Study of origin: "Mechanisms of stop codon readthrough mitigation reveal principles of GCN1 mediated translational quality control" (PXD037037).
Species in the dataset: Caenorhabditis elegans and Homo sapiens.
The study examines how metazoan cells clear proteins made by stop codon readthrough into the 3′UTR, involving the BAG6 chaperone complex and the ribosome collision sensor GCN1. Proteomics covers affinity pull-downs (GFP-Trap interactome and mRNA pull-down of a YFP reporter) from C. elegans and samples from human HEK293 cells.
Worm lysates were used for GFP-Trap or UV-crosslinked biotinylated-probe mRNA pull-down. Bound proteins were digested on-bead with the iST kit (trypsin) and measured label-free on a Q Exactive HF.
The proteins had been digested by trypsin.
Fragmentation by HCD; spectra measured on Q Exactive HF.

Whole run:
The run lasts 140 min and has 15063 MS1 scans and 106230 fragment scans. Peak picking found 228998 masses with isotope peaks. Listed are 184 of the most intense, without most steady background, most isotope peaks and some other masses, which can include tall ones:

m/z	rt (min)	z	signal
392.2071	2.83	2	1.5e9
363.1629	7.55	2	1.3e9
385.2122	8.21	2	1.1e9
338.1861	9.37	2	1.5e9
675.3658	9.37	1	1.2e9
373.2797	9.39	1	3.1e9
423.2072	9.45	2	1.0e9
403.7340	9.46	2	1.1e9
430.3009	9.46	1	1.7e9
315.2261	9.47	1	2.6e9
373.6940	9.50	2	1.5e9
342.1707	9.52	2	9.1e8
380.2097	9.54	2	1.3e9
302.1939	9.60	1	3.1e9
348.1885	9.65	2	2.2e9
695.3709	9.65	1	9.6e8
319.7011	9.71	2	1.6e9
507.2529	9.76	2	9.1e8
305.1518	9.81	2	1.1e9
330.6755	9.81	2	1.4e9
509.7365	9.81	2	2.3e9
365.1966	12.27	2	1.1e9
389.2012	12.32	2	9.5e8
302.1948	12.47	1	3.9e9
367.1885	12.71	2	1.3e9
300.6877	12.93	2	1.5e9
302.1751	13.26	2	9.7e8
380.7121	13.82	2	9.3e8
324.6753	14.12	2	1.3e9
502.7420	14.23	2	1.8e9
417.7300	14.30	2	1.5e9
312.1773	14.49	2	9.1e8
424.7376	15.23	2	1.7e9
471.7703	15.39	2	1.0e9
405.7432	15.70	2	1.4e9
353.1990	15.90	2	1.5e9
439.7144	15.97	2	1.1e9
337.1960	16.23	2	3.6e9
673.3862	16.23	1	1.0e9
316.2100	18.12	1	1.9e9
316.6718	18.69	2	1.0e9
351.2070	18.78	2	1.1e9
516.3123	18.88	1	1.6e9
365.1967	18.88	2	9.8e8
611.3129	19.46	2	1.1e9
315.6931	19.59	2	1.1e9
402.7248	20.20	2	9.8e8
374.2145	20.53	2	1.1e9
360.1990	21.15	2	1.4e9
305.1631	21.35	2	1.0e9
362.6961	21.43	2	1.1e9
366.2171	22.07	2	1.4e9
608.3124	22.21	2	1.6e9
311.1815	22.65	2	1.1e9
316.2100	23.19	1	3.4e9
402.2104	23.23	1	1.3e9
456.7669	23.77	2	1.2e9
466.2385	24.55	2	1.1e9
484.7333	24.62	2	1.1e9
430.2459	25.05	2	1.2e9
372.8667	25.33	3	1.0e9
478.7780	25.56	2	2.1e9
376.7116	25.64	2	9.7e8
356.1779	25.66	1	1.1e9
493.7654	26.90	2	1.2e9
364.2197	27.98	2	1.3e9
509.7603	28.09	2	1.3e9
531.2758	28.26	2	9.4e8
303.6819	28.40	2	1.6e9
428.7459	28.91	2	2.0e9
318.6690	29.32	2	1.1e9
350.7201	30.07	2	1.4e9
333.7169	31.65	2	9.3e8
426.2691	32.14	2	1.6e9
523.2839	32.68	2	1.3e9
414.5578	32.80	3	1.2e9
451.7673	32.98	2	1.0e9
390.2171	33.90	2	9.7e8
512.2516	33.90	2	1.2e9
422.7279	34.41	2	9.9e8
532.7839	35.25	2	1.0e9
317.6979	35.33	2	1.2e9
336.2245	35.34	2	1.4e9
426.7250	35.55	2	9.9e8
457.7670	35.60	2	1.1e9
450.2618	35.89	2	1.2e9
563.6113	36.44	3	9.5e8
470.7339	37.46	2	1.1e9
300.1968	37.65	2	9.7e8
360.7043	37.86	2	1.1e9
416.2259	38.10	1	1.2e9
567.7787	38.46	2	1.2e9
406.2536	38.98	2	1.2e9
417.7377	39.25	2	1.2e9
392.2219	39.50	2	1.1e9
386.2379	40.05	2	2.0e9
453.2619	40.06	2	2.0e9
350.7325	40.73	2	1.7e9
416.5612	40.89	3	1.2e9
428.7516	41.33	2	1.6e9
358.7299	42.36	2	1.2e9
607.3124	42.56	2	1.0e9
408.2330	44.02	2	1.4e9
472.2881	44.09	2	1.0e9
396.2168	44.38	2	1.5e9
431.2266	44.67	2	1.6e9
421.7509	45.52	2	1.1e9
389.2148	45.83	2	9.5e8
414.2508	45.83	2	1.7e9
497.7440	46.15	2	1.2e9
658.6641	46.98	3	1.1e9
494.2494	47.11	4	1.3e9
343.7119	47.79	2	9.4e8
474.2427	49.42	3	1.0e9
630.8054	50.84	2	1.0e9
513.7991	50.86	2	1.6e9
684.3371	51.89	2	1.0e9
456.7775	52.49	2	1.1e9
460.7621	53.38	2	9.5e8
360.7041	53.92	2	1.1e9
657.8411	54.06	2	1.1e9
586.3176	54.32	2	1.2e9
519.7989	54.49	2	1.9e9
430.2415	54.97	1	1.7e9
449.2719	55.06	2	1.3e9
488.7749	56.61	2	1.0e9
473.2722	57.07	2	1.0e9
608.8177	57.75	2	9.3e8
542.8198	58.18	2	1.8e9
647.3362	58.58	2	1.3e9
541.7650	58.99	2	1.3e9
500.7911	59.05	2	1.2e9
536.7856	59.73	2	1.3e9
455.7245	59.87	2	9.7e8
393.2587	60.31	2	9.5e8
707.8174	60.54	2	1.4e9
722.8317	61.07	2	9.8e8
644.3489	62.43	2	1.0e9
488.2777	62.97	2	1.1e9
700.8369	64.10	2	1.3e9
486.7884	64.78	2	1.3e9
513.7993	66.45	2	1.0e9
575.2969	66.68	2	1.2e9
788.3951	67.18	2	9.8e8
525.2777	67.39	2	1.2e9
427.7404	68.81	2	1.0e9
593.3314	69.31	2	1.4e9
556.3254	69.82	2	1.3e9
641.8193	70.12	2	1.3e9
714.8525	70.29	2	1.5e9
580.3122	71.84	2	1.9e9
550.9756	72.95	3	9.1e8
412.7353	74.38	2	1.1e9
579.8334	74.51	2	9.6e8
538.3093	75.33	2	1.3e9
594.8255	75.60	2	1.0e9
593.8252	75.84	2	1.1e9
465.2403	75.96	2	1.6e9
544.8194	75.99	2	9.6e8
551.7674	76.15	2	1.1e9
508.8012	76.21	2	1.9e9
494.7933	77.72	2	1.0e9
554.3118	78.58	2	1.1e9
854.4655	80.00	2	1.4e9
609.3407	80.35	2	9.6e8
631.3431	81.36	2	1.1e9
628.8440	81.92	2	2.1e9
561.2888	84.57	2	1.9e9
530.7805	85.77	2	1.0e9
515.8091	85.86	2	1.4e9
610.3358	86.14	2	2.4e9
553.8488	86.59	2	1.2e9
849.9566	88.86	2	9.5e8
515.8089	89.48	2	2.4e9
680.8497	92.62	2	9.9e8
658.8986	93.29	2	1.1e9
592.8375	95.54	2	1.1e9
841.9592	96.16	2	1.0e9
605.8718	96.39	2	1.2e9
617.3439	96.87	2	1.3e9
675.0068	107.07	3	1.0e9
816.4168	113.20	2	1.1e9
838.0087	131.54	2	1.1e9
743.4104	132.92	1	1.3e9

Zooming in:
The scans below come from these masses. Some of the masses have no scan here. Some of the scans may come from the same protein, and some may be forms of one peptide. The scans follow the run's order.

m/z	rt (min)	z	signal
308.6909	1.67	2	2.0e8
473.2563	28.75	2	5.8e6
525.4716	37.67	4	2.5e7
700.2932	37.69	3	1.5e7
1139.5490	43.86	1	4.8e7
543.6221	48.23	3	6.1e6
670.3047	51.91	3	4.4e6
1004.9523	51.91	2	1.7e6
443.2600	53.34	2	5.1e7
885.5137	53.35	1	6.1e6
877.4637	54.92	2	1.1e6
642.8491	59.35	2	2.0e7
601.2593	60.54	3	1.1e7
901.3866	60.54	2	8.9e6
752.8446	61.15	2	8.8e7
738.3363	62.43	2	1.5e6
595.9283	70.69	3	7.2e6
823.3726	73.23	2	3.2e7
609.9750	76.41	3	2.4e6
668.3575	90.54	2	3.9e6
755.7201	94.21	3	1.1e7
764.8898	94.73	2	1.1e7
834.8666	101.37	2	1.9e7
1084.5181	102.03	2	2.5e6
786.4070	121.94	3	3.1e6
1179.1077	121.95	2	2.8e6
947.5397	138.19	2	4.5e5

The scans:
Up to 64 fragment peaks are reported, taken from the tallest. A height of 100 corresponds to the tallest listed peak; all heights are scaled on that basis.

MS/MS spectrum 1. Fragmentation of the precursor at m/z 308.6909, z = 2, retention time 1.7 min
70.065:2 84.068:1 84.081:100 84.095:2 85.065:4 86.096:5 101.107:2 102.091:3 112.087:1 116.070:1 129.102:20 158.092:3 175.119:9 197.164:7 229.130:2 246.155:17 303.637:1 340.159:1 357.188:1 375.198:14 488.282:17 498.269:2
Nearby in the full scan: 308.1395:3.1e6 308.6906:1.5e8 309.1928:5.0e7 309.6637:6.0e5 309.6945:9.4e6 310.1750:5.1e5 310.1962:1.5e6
What each peak is:
y6 488.282
y1-H2O 129.102
a1 101.107
immonium K-NH3 84.081
immonium L/I 86.096
Hits: {"KGGLGGK": "60%"}
From: Ribosome biogenesis regulatory protein homolog (RRS1, Q15050, Homo sapiens), if the peptide is right

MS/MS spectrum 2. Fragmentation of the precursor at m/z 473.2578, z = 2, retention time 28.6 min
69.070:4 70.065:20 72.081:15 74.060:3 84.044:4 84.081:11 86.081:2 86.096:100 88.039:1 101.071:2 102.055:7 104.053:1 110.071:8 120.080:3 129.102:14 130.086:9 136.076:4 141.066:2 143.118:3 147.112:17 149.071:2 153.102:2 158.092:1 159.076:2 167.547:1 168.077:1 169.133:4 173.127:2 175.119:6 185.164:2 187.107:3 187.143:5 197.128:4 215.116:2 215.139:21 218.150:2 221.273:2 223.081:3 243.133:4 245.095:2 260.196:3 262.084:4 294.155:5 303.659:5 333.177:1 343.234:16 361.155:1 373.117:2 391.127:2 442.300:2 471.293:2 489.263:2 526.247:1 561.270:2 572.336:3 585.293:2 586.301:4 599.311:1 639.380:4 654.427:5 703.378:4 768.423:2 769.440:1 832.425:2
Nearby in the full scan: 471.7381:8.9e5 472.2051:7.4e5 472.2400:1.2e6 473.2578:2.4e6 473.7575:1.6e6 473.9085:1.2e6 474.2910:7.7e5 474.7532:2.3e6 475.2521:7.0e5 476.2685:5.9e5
What each peak is:
y1 147.112
y3 343.234
y4 442.300
y6 703.378
y7 832.425
b2 243.133
y1-H2O 129.102
y1-NH3 130.086
y6-CH4SO 639.380
y7-CH4SO 768.423
a2 215.139
int(VP-CO) 169.133
int(VP) 197.128
int(NM[Oxidation]) 262.084
int(NM[Oxidation]V) 361.155
int(ENM[Oxidation]-H2O) 373.117
int(ENM[Oxidation]) 391.127
immonium P 70.065
immonium V 72.081
immonium E-H2O 84.044
immonium K-NH3 84.081
immonium L/I 86.096
immonium E 102.055
immonium M 104.053
Hits: {"IENM[Oxidation]VPVK": "98%"}
From: Cytochrome c oxidase assembly protein COX11, mitochondrial (COX11, Q9Y6N1, Homo sapiens)

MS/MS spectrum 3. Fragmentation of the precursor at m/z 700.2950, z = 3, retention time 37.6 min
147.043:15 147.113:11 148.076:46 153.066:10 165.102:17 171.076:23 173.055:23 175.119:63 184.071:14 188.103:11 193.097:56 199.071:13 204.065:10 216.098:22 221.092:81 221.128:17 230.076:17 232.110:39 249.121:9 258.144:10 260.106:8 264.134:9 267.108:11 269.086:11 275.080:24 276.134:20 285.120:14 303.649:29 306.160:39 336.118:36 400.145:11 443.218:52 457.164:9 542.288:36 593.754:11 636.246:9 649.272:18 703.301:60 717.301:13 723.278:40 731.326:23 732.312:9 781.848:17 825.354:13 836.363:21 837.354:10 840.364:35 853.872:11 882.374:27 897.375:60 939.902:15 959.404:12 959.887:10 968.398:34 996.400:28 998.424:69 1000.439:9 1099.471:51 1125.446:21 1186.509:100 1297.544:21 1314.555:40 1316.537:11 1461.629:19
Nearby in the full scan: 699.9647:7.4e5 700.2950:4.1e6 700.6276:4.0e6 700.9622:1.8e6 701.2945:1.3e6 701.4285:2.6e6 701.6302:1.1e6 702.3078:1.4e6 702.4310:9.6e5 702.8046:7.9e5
What each peak is: nothing assigned
Hits: unidentified

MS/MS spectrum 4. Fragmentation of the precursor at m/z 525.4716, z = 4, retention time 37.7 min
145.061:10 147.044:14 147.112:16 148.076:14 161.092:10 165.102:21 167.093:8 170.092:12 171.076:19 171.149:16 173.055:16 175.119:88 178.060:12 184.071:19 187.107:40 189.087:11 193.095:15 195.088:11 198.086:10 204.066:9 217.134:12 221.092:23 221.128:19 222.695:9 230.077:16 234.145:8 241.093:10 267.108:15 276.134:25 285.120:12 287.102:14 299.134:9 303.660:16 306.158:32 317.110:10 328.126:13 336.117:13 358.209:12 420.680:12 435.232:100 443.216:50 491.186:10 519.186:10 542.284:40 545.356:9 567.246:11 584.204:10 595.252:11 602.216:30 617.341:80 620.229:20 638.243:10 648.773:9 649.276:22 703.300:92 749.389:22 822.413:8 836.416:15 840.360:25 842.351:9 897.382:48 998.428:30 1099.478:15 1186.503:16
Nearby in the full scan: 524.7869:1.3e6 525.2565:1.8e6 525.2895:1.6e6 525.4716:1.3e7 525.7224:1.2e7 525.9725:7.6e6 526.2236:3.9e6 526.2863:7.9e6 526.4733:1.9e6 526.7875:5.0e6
What each peak is: nothing assigned
Hits: no reliable match

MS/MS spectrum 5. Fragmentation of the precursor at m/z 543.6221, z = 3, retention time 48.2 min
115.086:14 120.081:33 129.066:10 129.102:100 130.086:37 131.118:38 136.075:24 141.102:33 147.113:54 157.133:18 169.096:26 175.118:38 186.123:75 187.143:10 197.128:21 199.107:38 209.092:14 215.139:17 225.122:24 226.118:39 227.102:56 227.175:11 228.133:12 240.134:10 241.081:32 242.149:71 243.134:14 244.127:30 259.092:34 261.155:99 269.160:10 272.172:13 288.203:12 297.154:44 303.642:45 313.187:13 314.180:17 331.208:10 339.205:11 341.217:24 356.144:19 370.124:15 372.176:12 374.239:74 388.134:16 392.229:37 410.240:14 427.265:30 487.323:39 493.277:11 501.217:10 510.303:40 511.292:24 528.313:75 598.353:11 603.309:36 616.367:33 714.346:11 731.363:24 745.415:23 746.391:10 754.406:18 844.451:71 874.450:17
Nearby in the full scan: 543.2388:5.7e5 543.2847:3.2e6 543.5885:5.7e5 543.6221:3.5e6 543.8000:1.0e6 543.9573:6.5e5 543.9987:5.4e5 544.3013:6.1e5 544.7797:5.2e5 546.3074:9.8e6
What each peak is:
y1 147.113
y3 261.155
y4 374.239
y6 528.313
y7(2+) 313.187
b2 186.123
y1-H2O 129.102
y1-NH3 130.086
y3-NH3 244.127
y6-NH3 511.292
b2-NH3 169.096
b3-NH3 226.118
b4-NH3 339.205
int(GGL) 228.133
Hits: {"KGGLGGKM[Oxidation]NSGPPGLGGK selected as M+1": "80%"}
From: Ribosome biogenesis regulatory protein homolog (RRS1, Q15050, Homo sapiens), if the peptide is right

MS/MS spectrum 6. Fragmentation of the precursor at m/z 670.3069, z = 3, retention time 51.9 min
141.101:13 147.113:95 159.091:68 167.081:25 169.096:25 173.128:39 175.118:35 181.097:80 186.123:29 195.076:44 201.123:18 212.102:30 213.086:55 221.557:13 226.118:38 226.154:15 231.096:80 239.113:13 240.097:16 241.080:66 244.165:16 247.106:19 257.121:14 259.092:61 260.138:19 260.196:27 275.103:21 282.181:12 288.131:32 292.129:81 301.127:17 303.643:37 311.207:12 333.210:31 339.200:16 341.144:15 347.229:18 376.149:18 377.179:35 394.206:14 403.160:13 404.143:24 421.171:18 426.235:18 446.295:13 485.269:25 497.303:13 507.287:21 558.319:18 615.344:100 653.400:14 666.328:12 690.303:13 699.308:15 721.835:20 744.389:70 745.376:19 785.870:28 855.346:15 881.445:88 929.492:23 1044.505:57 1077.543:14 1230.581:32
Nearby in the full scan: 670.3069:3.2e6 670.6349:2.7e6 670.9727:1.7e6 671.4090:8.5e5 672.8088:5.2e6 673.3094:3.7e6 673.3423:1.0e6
What each peak is:
y1 147.113
y2 260.196
y3 347.229
y5 558.319
y6 615.344
y7 744.389
y8 881.445
y9 1044.505
y10 1230.581
y11(2+) 666.328
b2 259.092
y12-NH3(2+) 721.835
y13-NH3(2+) 785.870
b2-H2O 241.080
b3-H2O 404.143
a2 231.096
int(SL-CO) 173.128
int(SL) 201.123
int(PN) 212.102
int(QQ) 257.121
int(TW-CO) 260.138
int(TW) 288.131
int(YQ) 292.129
int(YH) 301.127
int(EYQ-H2O) 403.160
int(EYQ) 421.171
immonium W 159.091
Hits: {"EEYQQTWYHEGPNSLK": "99%"}
From: U4/U6 small nuclear ribonucleoprotein Prp4 (PRPF4, O43172, Homo sapiens)

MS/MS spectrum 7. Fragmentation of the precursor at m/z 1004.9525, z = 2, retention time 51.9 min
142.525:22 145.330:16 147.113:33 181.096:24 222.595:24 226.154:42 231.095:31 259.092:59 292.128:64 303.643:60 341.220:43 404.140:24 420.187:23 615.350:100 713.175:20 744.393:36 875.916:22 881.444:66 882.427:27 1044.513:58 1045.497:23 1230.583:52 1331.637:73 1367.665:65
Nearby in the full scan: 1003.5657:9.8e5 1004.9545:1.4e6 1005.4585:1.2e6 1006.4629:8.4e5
The same neutral mass as scan 6, at another charge and at about the same time. Recurring here: scan 6's b2, y1, y6, y7, y8, y9 and y10.
What each peak is:
y1 147.113
y6 615.350
y7 744.393
y8 881.444
y9 1044.513
y10 1230.583
y11 1331.637
y14(2+) 875.916
b2 259.092
b3-H2O 404.140
a2 231.095
int(YQ) 292.128
int(YQQ) 420.187
Hits: {"EEYQQTWYHEGPNSLK": "99%"}
From: U4/U6 small nuclear ribonucleoprotein Prp4 (PRPF4, O43172, Homo sapiens)

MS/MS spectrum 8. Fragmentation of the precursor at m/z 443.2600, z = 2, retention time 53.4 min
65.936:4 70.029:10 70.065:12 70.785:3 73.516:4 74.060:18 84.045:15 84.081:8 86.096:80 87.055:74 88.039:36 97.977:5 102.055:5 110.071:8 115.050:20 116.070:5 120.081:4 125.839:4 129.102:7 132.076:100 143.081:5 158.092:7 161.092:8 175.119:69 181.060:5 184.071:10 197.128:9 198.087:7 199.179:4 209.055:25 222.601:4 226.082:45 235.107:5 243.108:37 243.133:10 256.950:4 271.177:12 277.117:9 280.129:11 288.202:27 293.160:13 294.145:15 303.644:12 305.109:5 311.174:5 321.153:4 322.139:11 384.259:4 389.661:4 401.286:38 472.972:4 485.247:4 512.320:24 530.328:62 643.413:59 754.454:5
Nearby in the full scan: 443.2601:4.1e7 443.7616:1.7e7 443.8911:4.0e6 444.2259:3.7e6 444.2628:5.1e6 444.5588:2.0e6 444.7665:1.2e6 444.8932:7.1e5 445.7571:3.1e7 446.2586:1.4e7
What each peak is:
y1 175.119
y2 288.202
y3 401.286
y4 530.328
y5 643.413
b2 243.108
y1-NH3 158.092
y2-NH3 271.177
y3-NH3 384.259
y4-H2O 512.320
b2-NH3 226.082
a1 87.055
int(LE) 243.133
immonium E-H2O 84.045
immonium L/I 86.096
immonium E 102.055
Hits: {"NQLELLR": "90%"}
From: Ribosome biogenesis regulatory protein homolog (RRS1, Q15050, Homo sapiens) (or a close relative)

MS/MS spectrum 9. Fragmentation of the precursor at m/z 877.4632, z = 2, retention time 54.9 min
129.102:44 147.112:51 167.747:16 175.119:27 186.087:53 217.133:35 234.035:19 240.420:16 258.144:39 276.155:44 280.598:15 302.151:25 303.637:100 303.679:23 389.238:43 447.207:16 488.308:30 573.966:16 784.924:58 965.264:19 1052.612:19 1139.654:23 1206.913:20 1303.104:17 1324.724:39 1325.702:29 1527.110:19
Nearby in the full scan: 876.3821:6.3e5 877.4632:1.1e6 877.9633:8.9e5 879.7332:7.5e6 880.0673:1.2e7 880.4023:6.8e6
What each peak is:
y1 147.112
y2 276.155
y3 389.238
y4 488.308
y9 1052.612
y13 1324.724
y15(2+) 784.924
b2 186.087
y1-H2O 129.102
y2-H2O 258.144
int(PFG) 302.151
Hits: {"ANPFGGASHAK[Carboxymethyl]GIVLEK": "70%"}
From: Small ribosomal subunit protein uS12 (RPS23, P62266, Homo sapiens), if the peptide is right

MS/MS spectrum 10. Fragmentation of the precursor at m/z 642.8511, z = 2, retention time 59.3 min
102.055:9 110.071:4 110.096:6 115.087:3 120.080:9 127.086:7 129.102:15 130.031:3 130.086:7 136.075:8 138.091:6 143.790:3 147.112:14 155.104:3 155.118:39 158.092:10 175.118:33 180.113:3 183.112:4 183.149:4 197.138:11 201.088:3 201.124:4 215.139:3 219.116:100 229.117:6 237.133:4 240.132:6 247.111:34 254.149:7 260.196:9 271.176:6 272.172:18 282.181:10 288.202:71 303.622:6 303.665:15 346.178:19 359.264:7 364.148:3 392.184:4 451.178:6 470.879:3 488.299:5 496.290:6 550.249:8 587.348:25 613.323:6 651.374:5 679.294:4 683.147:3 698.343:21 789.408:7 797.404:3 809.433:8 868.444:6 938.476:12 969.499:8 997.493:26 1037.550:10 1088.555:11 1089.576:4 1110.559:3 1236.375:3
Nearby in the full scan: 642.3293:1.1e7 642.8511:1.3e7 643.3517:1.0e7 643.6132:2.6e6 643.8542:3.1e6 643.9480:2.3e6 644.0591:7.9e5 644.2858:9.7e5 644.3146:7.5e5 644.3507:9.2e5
What each peak is: nothing assigned
Hits: unknown

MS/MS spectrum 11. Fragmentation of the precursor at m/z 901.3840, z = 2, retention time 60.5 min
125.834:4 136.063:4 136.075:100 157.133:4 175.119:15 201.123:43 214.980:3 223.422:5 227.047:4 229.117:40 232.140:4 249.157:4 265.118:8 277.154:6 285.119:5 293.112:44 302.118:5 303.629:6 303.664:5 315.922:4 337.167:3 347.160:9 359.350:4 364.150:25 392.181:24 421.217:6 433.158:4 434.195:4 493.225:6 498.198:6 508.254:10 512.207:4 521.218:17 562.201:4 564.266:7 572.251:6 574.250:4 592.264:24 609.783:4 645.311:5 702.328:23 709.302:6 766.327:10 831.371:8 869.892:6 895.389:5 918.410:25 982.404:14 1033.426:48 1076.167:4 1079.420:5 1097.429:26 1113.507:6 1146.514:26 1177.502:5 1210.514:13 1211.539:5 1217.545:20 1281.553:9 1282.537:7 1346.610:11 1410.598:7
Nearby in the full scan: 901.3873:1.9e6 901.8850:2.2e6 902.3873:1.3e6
What each peak is:
y1 175.119
y4 572.251
y5 709.302
y6 766.327
y8 982.404
y9 1097.429
y10 1210.514
y11 1281.553
y12 1410.598
b2 229.117
b3 392.181
b4 521.218
b5 592.264
y3-CH4SO 421.217
y4-CH4SO 508.254
y5-CH4SO 645.311
y6-CH4SO 702.328
y7-CH4SO 831.371
y8-CH4SO 918.410
y9-CH4SO 1033.426
y9-H2O 1079.420
y10-CH4SO 1146.514
y11-CH4SO 1217.545
b5-H2O 574.250
a2 201.123
a4 493.225
a5 564.266
int(YE-CO) 265.118
int(LY) 277.154
int(YE) 293.112
int(YEA) 364.150
immonium Y 136.075
Hits: {"DLYEAIDSEGHSYM[Oxidation]R": "99%"}
From: Small integral membrane protein 8 (SMIM8, Q96KF7, Homo sapiens)

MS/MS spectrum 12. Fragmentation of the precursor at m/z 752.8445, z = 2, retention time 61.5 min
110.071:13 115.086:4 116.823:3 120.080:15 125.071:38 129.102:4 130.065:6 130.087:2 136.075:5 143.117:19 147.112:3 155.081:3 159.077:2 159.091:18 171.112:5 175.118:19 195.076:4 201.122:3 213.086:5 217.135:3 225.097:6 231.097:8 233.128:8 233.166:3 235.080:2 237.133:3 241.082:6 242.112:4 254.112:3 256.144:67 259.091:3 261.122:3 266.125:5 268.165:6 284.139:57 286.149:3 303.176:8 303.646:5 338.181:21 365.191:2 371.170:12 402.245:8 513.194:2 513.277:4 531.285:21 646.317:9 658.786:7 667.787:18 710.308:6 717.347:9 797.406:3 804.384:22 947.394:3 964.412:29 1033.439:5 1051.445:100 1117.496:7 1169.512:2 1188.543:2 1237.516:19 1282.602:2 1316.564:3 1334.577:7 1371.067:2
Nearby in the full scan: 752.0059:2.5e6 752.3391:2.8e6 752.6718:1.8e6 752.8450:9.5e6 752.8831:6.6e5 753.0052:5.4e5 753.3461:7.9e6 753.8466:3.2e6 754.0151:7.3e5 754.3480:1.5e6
What each peak is:
y1 175.118
y2 303.176
y3 402.245
y4 531.285
y5 646.317
y6 717.347
y7 804.384
y8 964.412
y9 1051.445
y10 1237.516
y11 1334.577
y11(2+) 667.787
b2 171.112
b3 268.165
y2-NH3 286.149
y4-H2O 513.277
y8-NH3 947.394
y9-H2O 1033.439
y11-H2O 1316.564
y11-H2O(2+) 658.786
a2 143.117
int(SA) 159.077
int(PW-CO) 256.144
int(PW) 284.139
int(PWS) 371.170
immonium W 159.091
Hits: {"GLPWSC[Carbamidomethyl]SADEVQR": "99%"}
From: Heterogeneous nuclear ribonucleoprotein H (HNRNPH1, P31943, Homo sapiens)

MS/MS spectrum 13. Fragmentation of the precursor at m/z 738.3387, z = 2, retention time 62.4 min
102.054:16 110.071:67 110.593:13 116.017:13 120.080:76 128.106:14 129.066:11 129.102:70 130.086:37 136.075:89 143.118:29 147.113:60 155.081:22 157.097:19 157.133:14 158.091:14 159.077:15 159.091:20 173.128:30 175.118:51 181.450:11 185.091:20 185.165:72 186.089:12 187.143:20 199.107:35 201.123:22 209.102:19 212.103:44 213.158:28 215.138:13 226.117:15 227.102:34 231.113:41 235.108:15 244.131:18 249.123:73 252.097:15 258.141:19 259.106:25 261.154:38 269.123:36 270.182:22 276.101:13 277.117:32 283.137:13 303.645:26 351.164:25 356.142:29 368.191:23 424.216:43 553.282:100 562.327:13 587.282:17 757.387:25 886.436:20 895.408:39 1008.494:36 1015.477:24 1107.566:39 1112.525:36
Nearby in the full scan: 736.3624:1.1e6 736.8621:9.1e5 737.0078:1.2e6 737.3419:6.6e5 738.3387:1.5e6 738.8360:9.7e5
What each peak is:
y1 147.113
y2 261.154
y3 424.216
y4 587.282
y6 757.387
y7 886.436
y8 1015.477
y9 1112.525
b2 277.117
y1-H2O 129.102
y1-NH3 130.086
y2-NH3 244.131
b2-H2O 259.106
a1 102.054
a2 249.123
int(PEE) 356.142
immonium F 120.080
immonium Y 136.075
Hits: {"EFSPEEGLYYNK": "99%"}
From: Erythroid differentiation-related factor 1 (EDRF1, Q3B7T1, Homo sapiens)

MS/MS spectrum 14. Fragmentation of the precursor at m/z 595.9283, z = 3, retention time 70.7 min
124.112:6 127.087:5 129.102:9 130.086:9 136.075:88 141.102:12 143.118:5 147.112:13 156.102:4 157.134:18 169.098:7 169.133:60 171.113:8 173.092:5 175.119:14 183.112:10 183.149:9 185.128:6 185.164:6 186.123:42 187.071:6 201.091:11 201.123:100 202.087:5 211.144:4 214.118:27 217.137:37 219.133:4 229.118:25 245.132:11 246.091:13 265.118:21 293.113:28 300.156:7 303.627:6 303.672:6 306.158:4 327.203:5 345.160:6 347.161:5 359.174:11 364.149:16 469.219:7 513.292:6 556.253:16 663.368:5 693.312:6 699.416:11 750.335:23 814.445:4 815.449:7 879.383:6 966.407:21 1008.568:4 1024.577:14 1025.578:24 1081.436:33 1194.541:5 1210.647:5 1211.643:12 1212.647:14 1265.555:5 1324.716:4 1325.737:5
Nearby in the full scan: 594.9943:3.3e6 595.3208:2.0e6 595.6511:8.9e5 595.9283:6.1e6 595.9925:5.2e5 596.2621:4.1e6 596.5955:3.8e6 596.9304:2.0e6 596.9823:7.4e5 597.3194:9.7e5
Relative to scan 11, the neutral mass is about 15.99 Da lighter. The peaks in common include that scan's b2 and y1. Shifted by that mass: that scan's y4 to 556.253, y5 to 693.312, y6 to 750.335, y8 to 966.407, y9 to 1081.436.
What each peak is:
y1 175.119
y2 306.158
y3 469.219
y4 556.253
y5 693.312
y5(2+) 347.161
y6 750.335
y7 879.383
y8 966.407
y9 1081.436
y11 1265.555
b2 229.118
a2 201.123
int(AID) 300.156
int(YEA) 364.149
immonium Y 136.075
Hits: {"DLYEAIDSEGHSYMR": "99%"}
From: Small integral membrane protein 8 (SMIM8, Q96KF7, Homo sapiens)

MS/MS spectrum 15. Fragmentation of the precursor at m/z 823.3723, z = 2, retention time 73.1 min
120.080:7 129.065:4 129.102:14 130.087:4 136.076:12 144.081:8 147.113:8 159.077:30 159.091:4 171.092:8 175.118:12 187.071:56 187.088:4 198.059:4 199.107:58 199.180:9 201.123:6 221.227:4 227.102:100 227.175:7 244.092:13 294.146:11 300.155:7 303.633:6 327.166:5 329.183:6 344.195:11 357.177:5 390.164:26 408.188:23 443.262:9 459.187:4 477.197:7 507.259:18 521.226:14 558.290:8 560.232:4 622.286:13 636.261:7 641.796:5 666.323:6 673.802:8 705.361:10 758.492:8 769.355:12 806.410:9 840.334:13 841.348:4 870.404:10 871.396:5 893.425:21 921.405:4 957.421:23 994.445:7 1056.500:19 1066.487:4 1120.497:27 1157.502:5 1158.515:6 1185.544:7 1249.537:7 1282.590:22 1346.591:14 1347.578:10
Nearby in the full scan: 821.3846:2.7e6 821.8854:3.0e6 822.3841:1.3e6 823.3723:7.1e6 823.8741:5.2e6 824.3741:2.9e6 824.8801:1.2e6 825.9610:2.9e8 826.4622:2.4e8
What each peak is:
y1 147.113
y2 294.146
y3 408.188
y4 507.259
y5 622.286
y6 769.355
y7 870.404
y9 1120.497
y10 1249.537
y11 1346.591
y11(2+) 673.802
b2 187.071
b3 300.155
y1-H2O 129.102
y1-NH3 130.087
y3-CH4SO 344.195
y4-CH4SO 443.262
y5-CH4SO 558.290
y6-CH4SO 705.361
y7-CH4SO 806.410
y9-CH4SO 1056.500
y10-CH4SO 1185.544
y11-CH4SO 1282.590
y11-CH4SO(2+) 641.796
a2 159.077
int(PEY) 390.164
int(PEYS) 477.197
immonium F 120.080
immonium Y 136.076
Hits: {"DALPEYSTFDVNM[Oxidation]K": "99%"}
From: Large ribosomal subunit protein bL19m (MRPL19, P49406, Homo sapiens)

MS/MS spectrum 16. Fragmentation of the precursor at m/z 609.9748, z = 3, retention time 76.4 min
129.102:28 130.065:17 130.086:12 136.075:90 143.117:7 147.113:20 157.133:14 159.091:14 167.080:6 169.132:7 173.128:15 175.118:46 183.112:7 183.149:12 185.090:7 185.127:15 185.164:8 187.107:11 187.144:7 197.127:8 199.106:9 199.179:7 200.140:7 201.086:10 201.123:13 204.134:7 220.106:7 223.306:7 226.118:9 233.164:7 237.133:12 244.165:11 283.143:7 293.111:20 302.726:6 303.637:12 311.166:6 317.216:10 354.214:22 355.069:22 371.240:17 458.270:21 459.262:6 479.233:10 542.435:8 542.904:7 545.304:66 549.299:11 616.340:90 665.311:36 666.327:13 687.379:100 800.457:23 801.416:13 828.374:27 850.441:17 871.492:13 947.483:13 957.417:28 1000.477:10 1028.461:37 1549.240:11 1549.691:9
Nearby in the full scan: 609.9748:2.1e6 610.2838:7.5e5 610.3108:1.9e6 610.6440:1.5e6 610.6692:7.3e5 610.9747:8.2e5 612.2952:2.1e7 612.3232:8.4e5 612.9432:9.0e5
What each peak is:
y1 175.118
y3 371.240
y4 458.270
y5 545.304
y6 616.340
y7 687.379
y8 800.457
y9 871.492
b2 237.133
b5 479.233
b6 665.311
b7 828.374
b8 957.417
b9 1028.461
y3-NH3 354.214
int(AL-CO) 157.133
int(SP-H2O) 167.080
int(PV-CO) 169.132
int(SP) 185.090
int(AL) 185.127
int(PV) 197.127
int(EA) 201.086
int(YE) 293.111
immonium Y 136.075
immonium W 159.091
Hits: {"VHANGWYEALAASSPVR": "99%"}
From: Cytochrome c oxidase assembly protein COX18, mitochondrial (COX18, Q8N8Q8, Homo sapiens)

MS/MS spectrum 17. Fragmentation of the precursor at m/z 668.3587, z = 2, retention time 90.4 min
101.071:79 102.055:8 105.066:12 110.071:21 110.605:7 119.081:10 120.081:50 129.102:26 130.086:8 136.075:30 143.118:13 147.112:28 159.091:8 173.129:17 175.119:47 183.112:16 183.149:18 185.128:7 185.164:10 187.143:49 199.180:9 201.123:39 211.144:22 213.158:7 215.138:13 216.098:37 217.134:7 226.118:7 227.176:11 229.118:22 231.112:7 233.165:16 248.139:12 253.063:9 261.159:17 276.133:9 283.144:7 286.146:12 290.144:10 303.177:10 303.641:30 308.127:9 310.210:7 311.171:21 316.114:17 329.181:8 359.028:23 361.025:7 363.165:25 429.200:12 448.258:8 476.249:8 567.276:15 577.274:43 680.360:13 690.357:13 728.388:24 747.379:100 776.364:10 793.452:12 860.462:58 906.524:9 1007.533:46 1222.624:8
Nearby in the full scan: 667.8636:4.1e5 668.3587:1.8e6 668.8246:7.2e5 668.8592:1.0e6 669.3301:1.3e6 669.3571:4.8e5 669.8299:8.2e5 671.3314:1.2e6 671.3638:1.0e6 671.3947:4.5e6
What each peak is:
y1 175.119
y4 577.274
y5 690.357
y6 747.379
y7 860.462
y8 1007.533
y10 1222.624
b2 201.123
b3 329.181
b4 476.249
b2-H2O 183.112
b3-H2O 311.171
a2 173.129
int(SQF) 363.165
immonium Q 101.071
immonium F 120.081
Hits: {"ISQFLGIC[Carbamidomethyl]IQ[Deamidated]R": "65%"}
From: Large ribosomal subunit protein bL19m (MRPL19, P49406, Homo sapiens), if the peptide is right

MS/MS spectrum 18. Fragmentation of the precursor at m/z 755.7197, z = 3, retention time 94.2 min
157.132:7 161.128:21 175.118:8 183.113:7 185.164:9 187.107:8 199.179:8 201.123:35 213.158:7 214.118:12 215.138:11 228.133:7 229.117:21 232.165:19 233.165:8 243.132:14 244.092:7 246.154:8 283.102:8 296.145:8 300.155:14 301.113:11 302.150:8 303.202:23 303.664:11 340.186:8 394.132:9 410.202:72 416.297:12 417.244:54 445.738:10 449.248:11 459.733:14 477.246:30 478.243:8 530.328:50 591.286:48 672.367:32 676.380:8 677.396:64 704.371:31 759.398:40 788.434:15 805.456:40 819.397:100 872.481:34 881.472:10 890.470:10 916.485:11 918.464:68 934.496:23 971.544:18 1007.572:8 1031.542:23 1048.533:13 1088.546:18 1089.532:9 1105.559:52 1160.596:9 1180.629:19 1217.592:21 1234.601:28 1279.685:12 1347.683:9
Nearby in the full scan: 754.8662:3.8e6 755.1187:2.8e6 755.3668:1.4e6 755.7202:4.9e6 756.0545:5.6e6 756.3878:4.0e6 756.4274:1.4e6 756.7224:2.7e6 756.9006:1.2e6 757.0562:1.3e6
What each peak is:
y1 175.118
y9 1031.542
y10 1160.596
y11 1217.592
y16(2+) 872.481
b7 890.470
b7(2+) 445.738
b9 1048.533
b10 1105.559
b11 1234.601
b2-H3PO4 183.113
b6-H2O 759.398
b10-H3PO4 1007.572
b10-NH3 1088.546
Hits: {"S[Phospho]IQLRVLASGEAANKEETIR": "35%"}
From: Cadherin domain-containing protein (cdh-1, Q5F4W0, Caenorhabditis elegans), if the peptide is right

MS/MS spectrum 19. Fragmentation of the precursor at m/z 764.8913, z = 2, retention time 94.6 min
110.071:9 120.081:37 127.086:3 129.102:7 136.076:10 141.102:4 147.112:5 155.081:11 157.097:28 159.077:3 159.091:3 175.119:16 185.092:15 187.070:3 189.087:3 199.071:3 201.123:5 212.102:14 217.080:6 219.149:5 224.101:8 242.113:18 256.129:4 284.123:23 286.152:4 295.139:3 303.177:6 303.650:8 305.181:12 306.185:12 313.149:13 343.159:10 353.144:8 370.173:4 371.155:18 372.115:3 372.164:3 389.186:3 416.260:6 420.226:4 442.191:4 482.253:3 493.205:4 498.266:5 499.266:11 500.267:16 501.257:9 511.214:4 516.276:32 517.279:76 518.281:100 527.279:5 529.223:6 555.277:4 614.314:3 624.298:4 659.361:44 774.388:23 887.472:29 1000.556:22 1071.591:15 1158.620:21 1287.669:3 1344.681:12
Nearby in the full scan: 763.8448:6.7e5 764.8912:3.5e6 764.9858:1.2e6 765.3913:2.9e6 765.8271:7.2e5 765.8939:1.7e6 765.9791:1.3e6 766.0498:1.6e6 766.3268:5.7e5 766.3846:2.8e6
What each peak is:
y1 175.119
y2 303.177
y3 416.260
y5 659.361
y6 774.388
y7 887.472
y8 1000.556
y9 1071.591
y10 1158.620
y11 1287.669
y12 1344.681
b2 185.092
b3 242.113
b4 371.155
b6 529.223
y2-NH3 286.152
b3-H2O 224.101
b4-H2O 353.144
b6-H2O 511.214
b7-H2O 624.298
a2 157.097
a4 343.159
int(PGE) 284.123
int(PGESA) 442.191
int(PGESAL) 555.277
immonium W 159.091
Hits: {"SPGESALLDGWLQR": "99%"}
From: Mitoferrin-2 (SLC25A28, Q96A46, Homo sapiens)

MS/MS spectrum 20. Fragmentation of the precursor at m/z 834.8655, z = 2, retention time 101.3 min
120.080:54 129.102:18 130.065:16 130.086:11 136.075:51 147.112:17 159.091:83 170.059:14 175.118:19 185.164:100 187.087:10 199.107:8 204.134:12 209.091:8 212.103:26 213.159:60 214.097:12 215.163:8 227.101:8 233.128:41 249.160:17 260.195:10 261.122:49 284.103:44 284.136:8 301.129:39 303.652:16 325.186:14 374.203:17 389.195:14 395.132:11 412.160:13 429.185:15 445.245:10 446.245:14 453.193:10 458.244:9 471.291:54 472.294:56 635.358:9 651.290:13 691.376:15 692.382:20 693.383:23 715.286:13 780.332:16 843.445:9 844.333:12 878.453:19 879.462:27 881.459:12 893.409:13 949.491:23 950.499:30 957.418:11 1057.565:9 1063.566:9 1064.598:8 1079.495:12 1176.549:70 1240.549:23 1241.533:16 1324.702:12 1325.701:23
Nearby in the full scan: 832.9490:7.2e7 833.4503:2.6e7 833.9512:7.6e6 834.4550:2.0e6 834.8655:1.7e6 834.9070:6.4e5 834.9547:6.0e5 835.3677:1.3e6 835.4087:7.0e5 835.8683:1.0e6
What each peak is:
y1 175.118
y3 453.193
y5 715.286
y6 844.333
y7 957.418
y9 1240.549
b2 301.129
b3 429.185
y3-CH4SO 389.195
y5-CH4SO 651.290
y6-CH4SO 780.332
y8-CH4SO 1079.495
y9-CH4SO 1176.549
b2-NH3 284.103
b3-NH3 412.160
immonium F 120.080
immonium W 159.091
Hits: {"WNQPWLEFDM[Oxidation]MR": "50%", "WNQPWLEFDMM[Oxidation]R": "45%"}
The peaks do not settle the modification site.
From: Large ribosomal subunit protein bL19m (MRPL19, P49406, Homo sapiens)

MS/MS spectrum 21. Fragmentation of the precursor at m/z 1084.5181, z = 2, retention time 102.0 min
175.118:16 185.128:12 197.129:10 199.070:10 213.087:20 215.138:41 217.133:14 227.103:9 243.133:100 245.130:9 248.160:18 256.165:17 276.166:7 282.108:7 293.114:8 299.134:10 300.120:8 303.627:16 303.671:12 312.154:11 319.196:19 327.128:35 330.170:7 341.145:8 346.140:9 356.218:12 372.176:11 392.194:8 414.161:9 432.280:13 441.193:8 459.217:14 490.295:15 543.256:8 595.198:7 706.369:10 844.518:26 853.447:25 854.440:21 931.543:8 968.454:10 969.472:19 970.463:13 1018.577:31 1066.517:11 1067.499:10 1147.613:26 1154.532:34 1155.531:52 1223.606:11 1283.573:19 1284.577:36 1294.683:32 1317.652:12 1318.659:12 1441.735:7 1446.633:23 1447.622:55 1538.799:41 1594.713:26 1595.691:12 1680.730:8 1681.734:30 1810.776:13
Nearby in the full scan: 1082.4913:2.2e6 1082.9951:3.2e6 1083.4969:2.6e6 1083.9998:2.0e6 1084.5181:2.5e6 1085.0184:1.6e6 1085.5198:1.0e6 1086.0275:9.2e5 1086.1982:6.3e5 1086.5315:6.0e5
What each peak is:
y2 248.160
y3 319.196
y4 432.280
y8 844.518
y9 931.543
y10 1018.577
y11 1147.613
y12 1294.683
y13 1441.735
y14 1538.799
b2-H2O 199.070
Hits: {"ESSPDNPFFESSPTTLLATK": "99%"}
From: Golgin-45 (BLZF1, Q9H2G9, Homo sapiens)
Likely also present: IEIESFYEGEDFSETLTR (2+, m/z 1083.00): y1 175.118, b2 243.133, y2 276.166, b3 356.218, y4 490.295, y6 706.369, y10 1154.532, y11 1283.573, y12 1446.633, y14 1680.730

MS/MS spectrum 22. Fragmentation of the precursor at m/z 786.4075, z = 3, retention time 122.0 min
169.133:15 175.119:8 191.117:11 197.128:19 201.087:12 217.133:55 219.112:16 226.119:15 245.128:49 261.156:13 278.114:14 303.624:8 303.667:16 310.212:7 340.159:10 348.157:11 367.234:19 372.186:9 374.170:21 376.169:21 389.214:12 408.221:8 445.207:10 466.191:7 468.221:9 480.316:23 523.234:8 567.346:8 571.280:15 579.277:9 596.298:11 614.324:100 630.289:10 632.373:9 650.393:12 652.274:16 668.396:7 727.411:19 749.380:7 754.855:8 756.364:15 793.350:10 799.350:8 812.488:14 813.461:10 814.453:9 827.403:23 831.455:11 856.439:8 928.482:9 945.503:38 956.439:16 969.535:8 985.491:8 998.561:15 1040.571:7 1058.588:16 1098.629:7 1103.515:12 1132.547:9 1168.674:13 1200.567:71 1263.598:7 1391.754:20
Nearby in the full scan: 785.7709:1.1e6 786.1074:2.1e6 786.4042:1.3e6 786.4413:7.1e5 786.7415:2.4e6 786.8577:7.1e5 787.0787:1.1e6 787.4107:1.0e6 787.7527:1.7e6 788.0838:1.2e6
What each peak is:
y2 261.156
y3 408.221
y4 571.280
y6 756.364
y7 827.403
y8 956.439
y9 1103.515
y10 1200.567
b2 197.128
b3 310.212
b4 367.234
b5 480.316
b6 567.346
b7 668.396
b8 831.455
b9 945.503
b10 1058.588
b7-H2O 650.393
b8-H2O 813.461
b9-NH3 928.482
b10-H2O 1040.571
a2 169.133
int(PFE) 374.170
int(PFEA) 445.207
int(STYN) 466.191
int(PFEAGQ) 630.289
Hits: {"PVIGISTYNIVPFEAGQYFNK": "99%"}
From: Cytochrome c oxidase assembly protein COX11, mitochondrial (COX11, Q9Y6N1, Homo sapiens)

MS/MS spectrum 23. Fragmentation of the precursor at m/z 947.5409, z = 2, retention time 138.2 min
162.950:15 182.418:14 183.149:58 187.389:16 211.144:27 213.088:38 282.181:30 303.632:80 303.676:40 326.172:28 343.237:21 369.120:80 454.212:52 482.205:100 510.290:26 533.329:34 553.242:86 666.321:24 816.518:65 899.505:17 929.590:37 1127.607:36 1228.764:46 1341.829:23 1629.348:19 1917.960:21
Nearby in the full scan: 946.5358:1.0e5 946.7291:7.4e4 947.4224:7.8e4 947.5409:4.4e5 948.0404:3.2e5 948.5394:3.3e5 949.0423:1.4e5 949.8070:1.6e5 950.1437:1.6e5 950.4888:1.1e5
What each peak is:
y5 533.329
y8 816.518
y9 929.590
y12 1228.764
y13 1341.829
b3 369.120
b4 482.205
b5 553.242
b6 666.321
a4 454.212
int(PL-CO) 183.149
int(PL) 211.144
int(PLA) 282.181
int(PLALD) 510.290
Hits: {"[Gln->pyro-Glu]-QC[Carbamidomethyl]PLALDAILGLLSLSVK": "90%"}
From: Anaphase-promoting complex subunit 7 (ANAPC7, Q9UJX3, Homo sapiens)

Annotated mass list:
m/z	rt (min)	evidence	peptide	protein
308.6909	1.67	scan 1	KGGLGGK (uncertain)	RRS1, if the peptide is right
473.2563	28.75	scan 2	IENM[Oxidation]VPVK	COX11
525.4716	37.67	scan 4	not assigned	-
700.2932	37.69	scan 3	not assigned	-
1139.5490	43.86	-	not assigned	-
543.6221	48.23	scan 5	KGGLGGKM[Oxidation]NSGPPGLGGK selected as M+1 (uncertain)	RRS1, if the peptide is right
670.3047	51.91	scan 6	EEYQQTWYHEGPNSLK	PRPF4
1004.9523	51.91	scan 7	EEYQQTWYHEGPNSLK	PRPF4
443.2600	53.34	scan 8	NQLELLR	RRS1 (or a close relative)
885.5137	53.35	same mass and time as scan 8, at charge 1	NQLELLR	RRS1 (or a close relative)
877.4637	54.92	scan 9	ANPFGGASHAK[Carboxymethyl]GIVLEK (uncertain)	RPS23, if the peptide is right
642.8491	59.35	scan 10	not assigned	-
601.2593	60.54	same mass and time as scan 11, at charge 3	DLYEAIDSEGHSYM[Oxidation]R	SMIM8
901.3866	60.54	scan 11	DLYEAIDSEGHSYM[Oxidation]R	SMIM8
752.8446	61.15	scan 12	GLPWSC[Carbamidomethyl]SADEVQR	HNRNPH1
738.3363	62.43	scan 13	EFSPEEGLYYNK	EDRF1
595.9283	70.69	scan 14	DLYEAIDSEGHSYMR	SMIM8
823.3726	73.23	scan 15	DALPEYSTFDVNM[Oxidation]K	MRPL19
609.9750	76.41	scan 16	VHANGWYEALAASSPVR	COX18
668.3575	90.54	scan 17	ISQFLGIC[Carbamidomethyl]IQ[Deamidated]R (uncertain)	MRPL19, if the peptide is right
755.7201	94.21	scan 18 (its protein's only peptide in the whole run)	S[Phospho]IQLRVLASGEAANKEETIR (only a guess)	cdh-1, if the peptide is right (rests on one peptide)
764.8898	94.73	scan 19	SPGESALLDGWLQR	SLC25A28
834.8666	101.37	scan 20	WNQPWLEFDM[Oxidation]MR (site uncertain)	MRPL19
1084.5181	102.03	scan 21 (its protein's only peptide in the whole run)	ESSPDNPFFESSPTTLLATK	BLZF1 (rests on one peptide)
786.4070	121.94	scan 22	PVIGISTYNIVPFEAGQYFNK	COX11
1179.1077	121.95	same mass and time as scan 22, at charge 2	PVIGISTYNIVPFEAGQYFNK	COX11
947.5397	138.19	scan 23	[Gln->pyro-Glu]-QC[Carbamidomethyl]PLALDAILGLLSLSVK	ANAPC7

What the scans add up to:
- Scans 2 and 22: 2 peptides of Cytochrome c oxidase assembly protein COX11, mitochondrial (COX11, Q9Y6N1, Homo sapiens). These scans cover residues 139-146 and 194-214 of its 276 residues.
- Scans 15 and 20: 2 peptides of Large ribosomal subunit protein bL19m (MRPL19, P49406, Homo sapiens). These scans cover residues 192-205 and 260-271 of its 292 residues. Scan 17 may belong here too.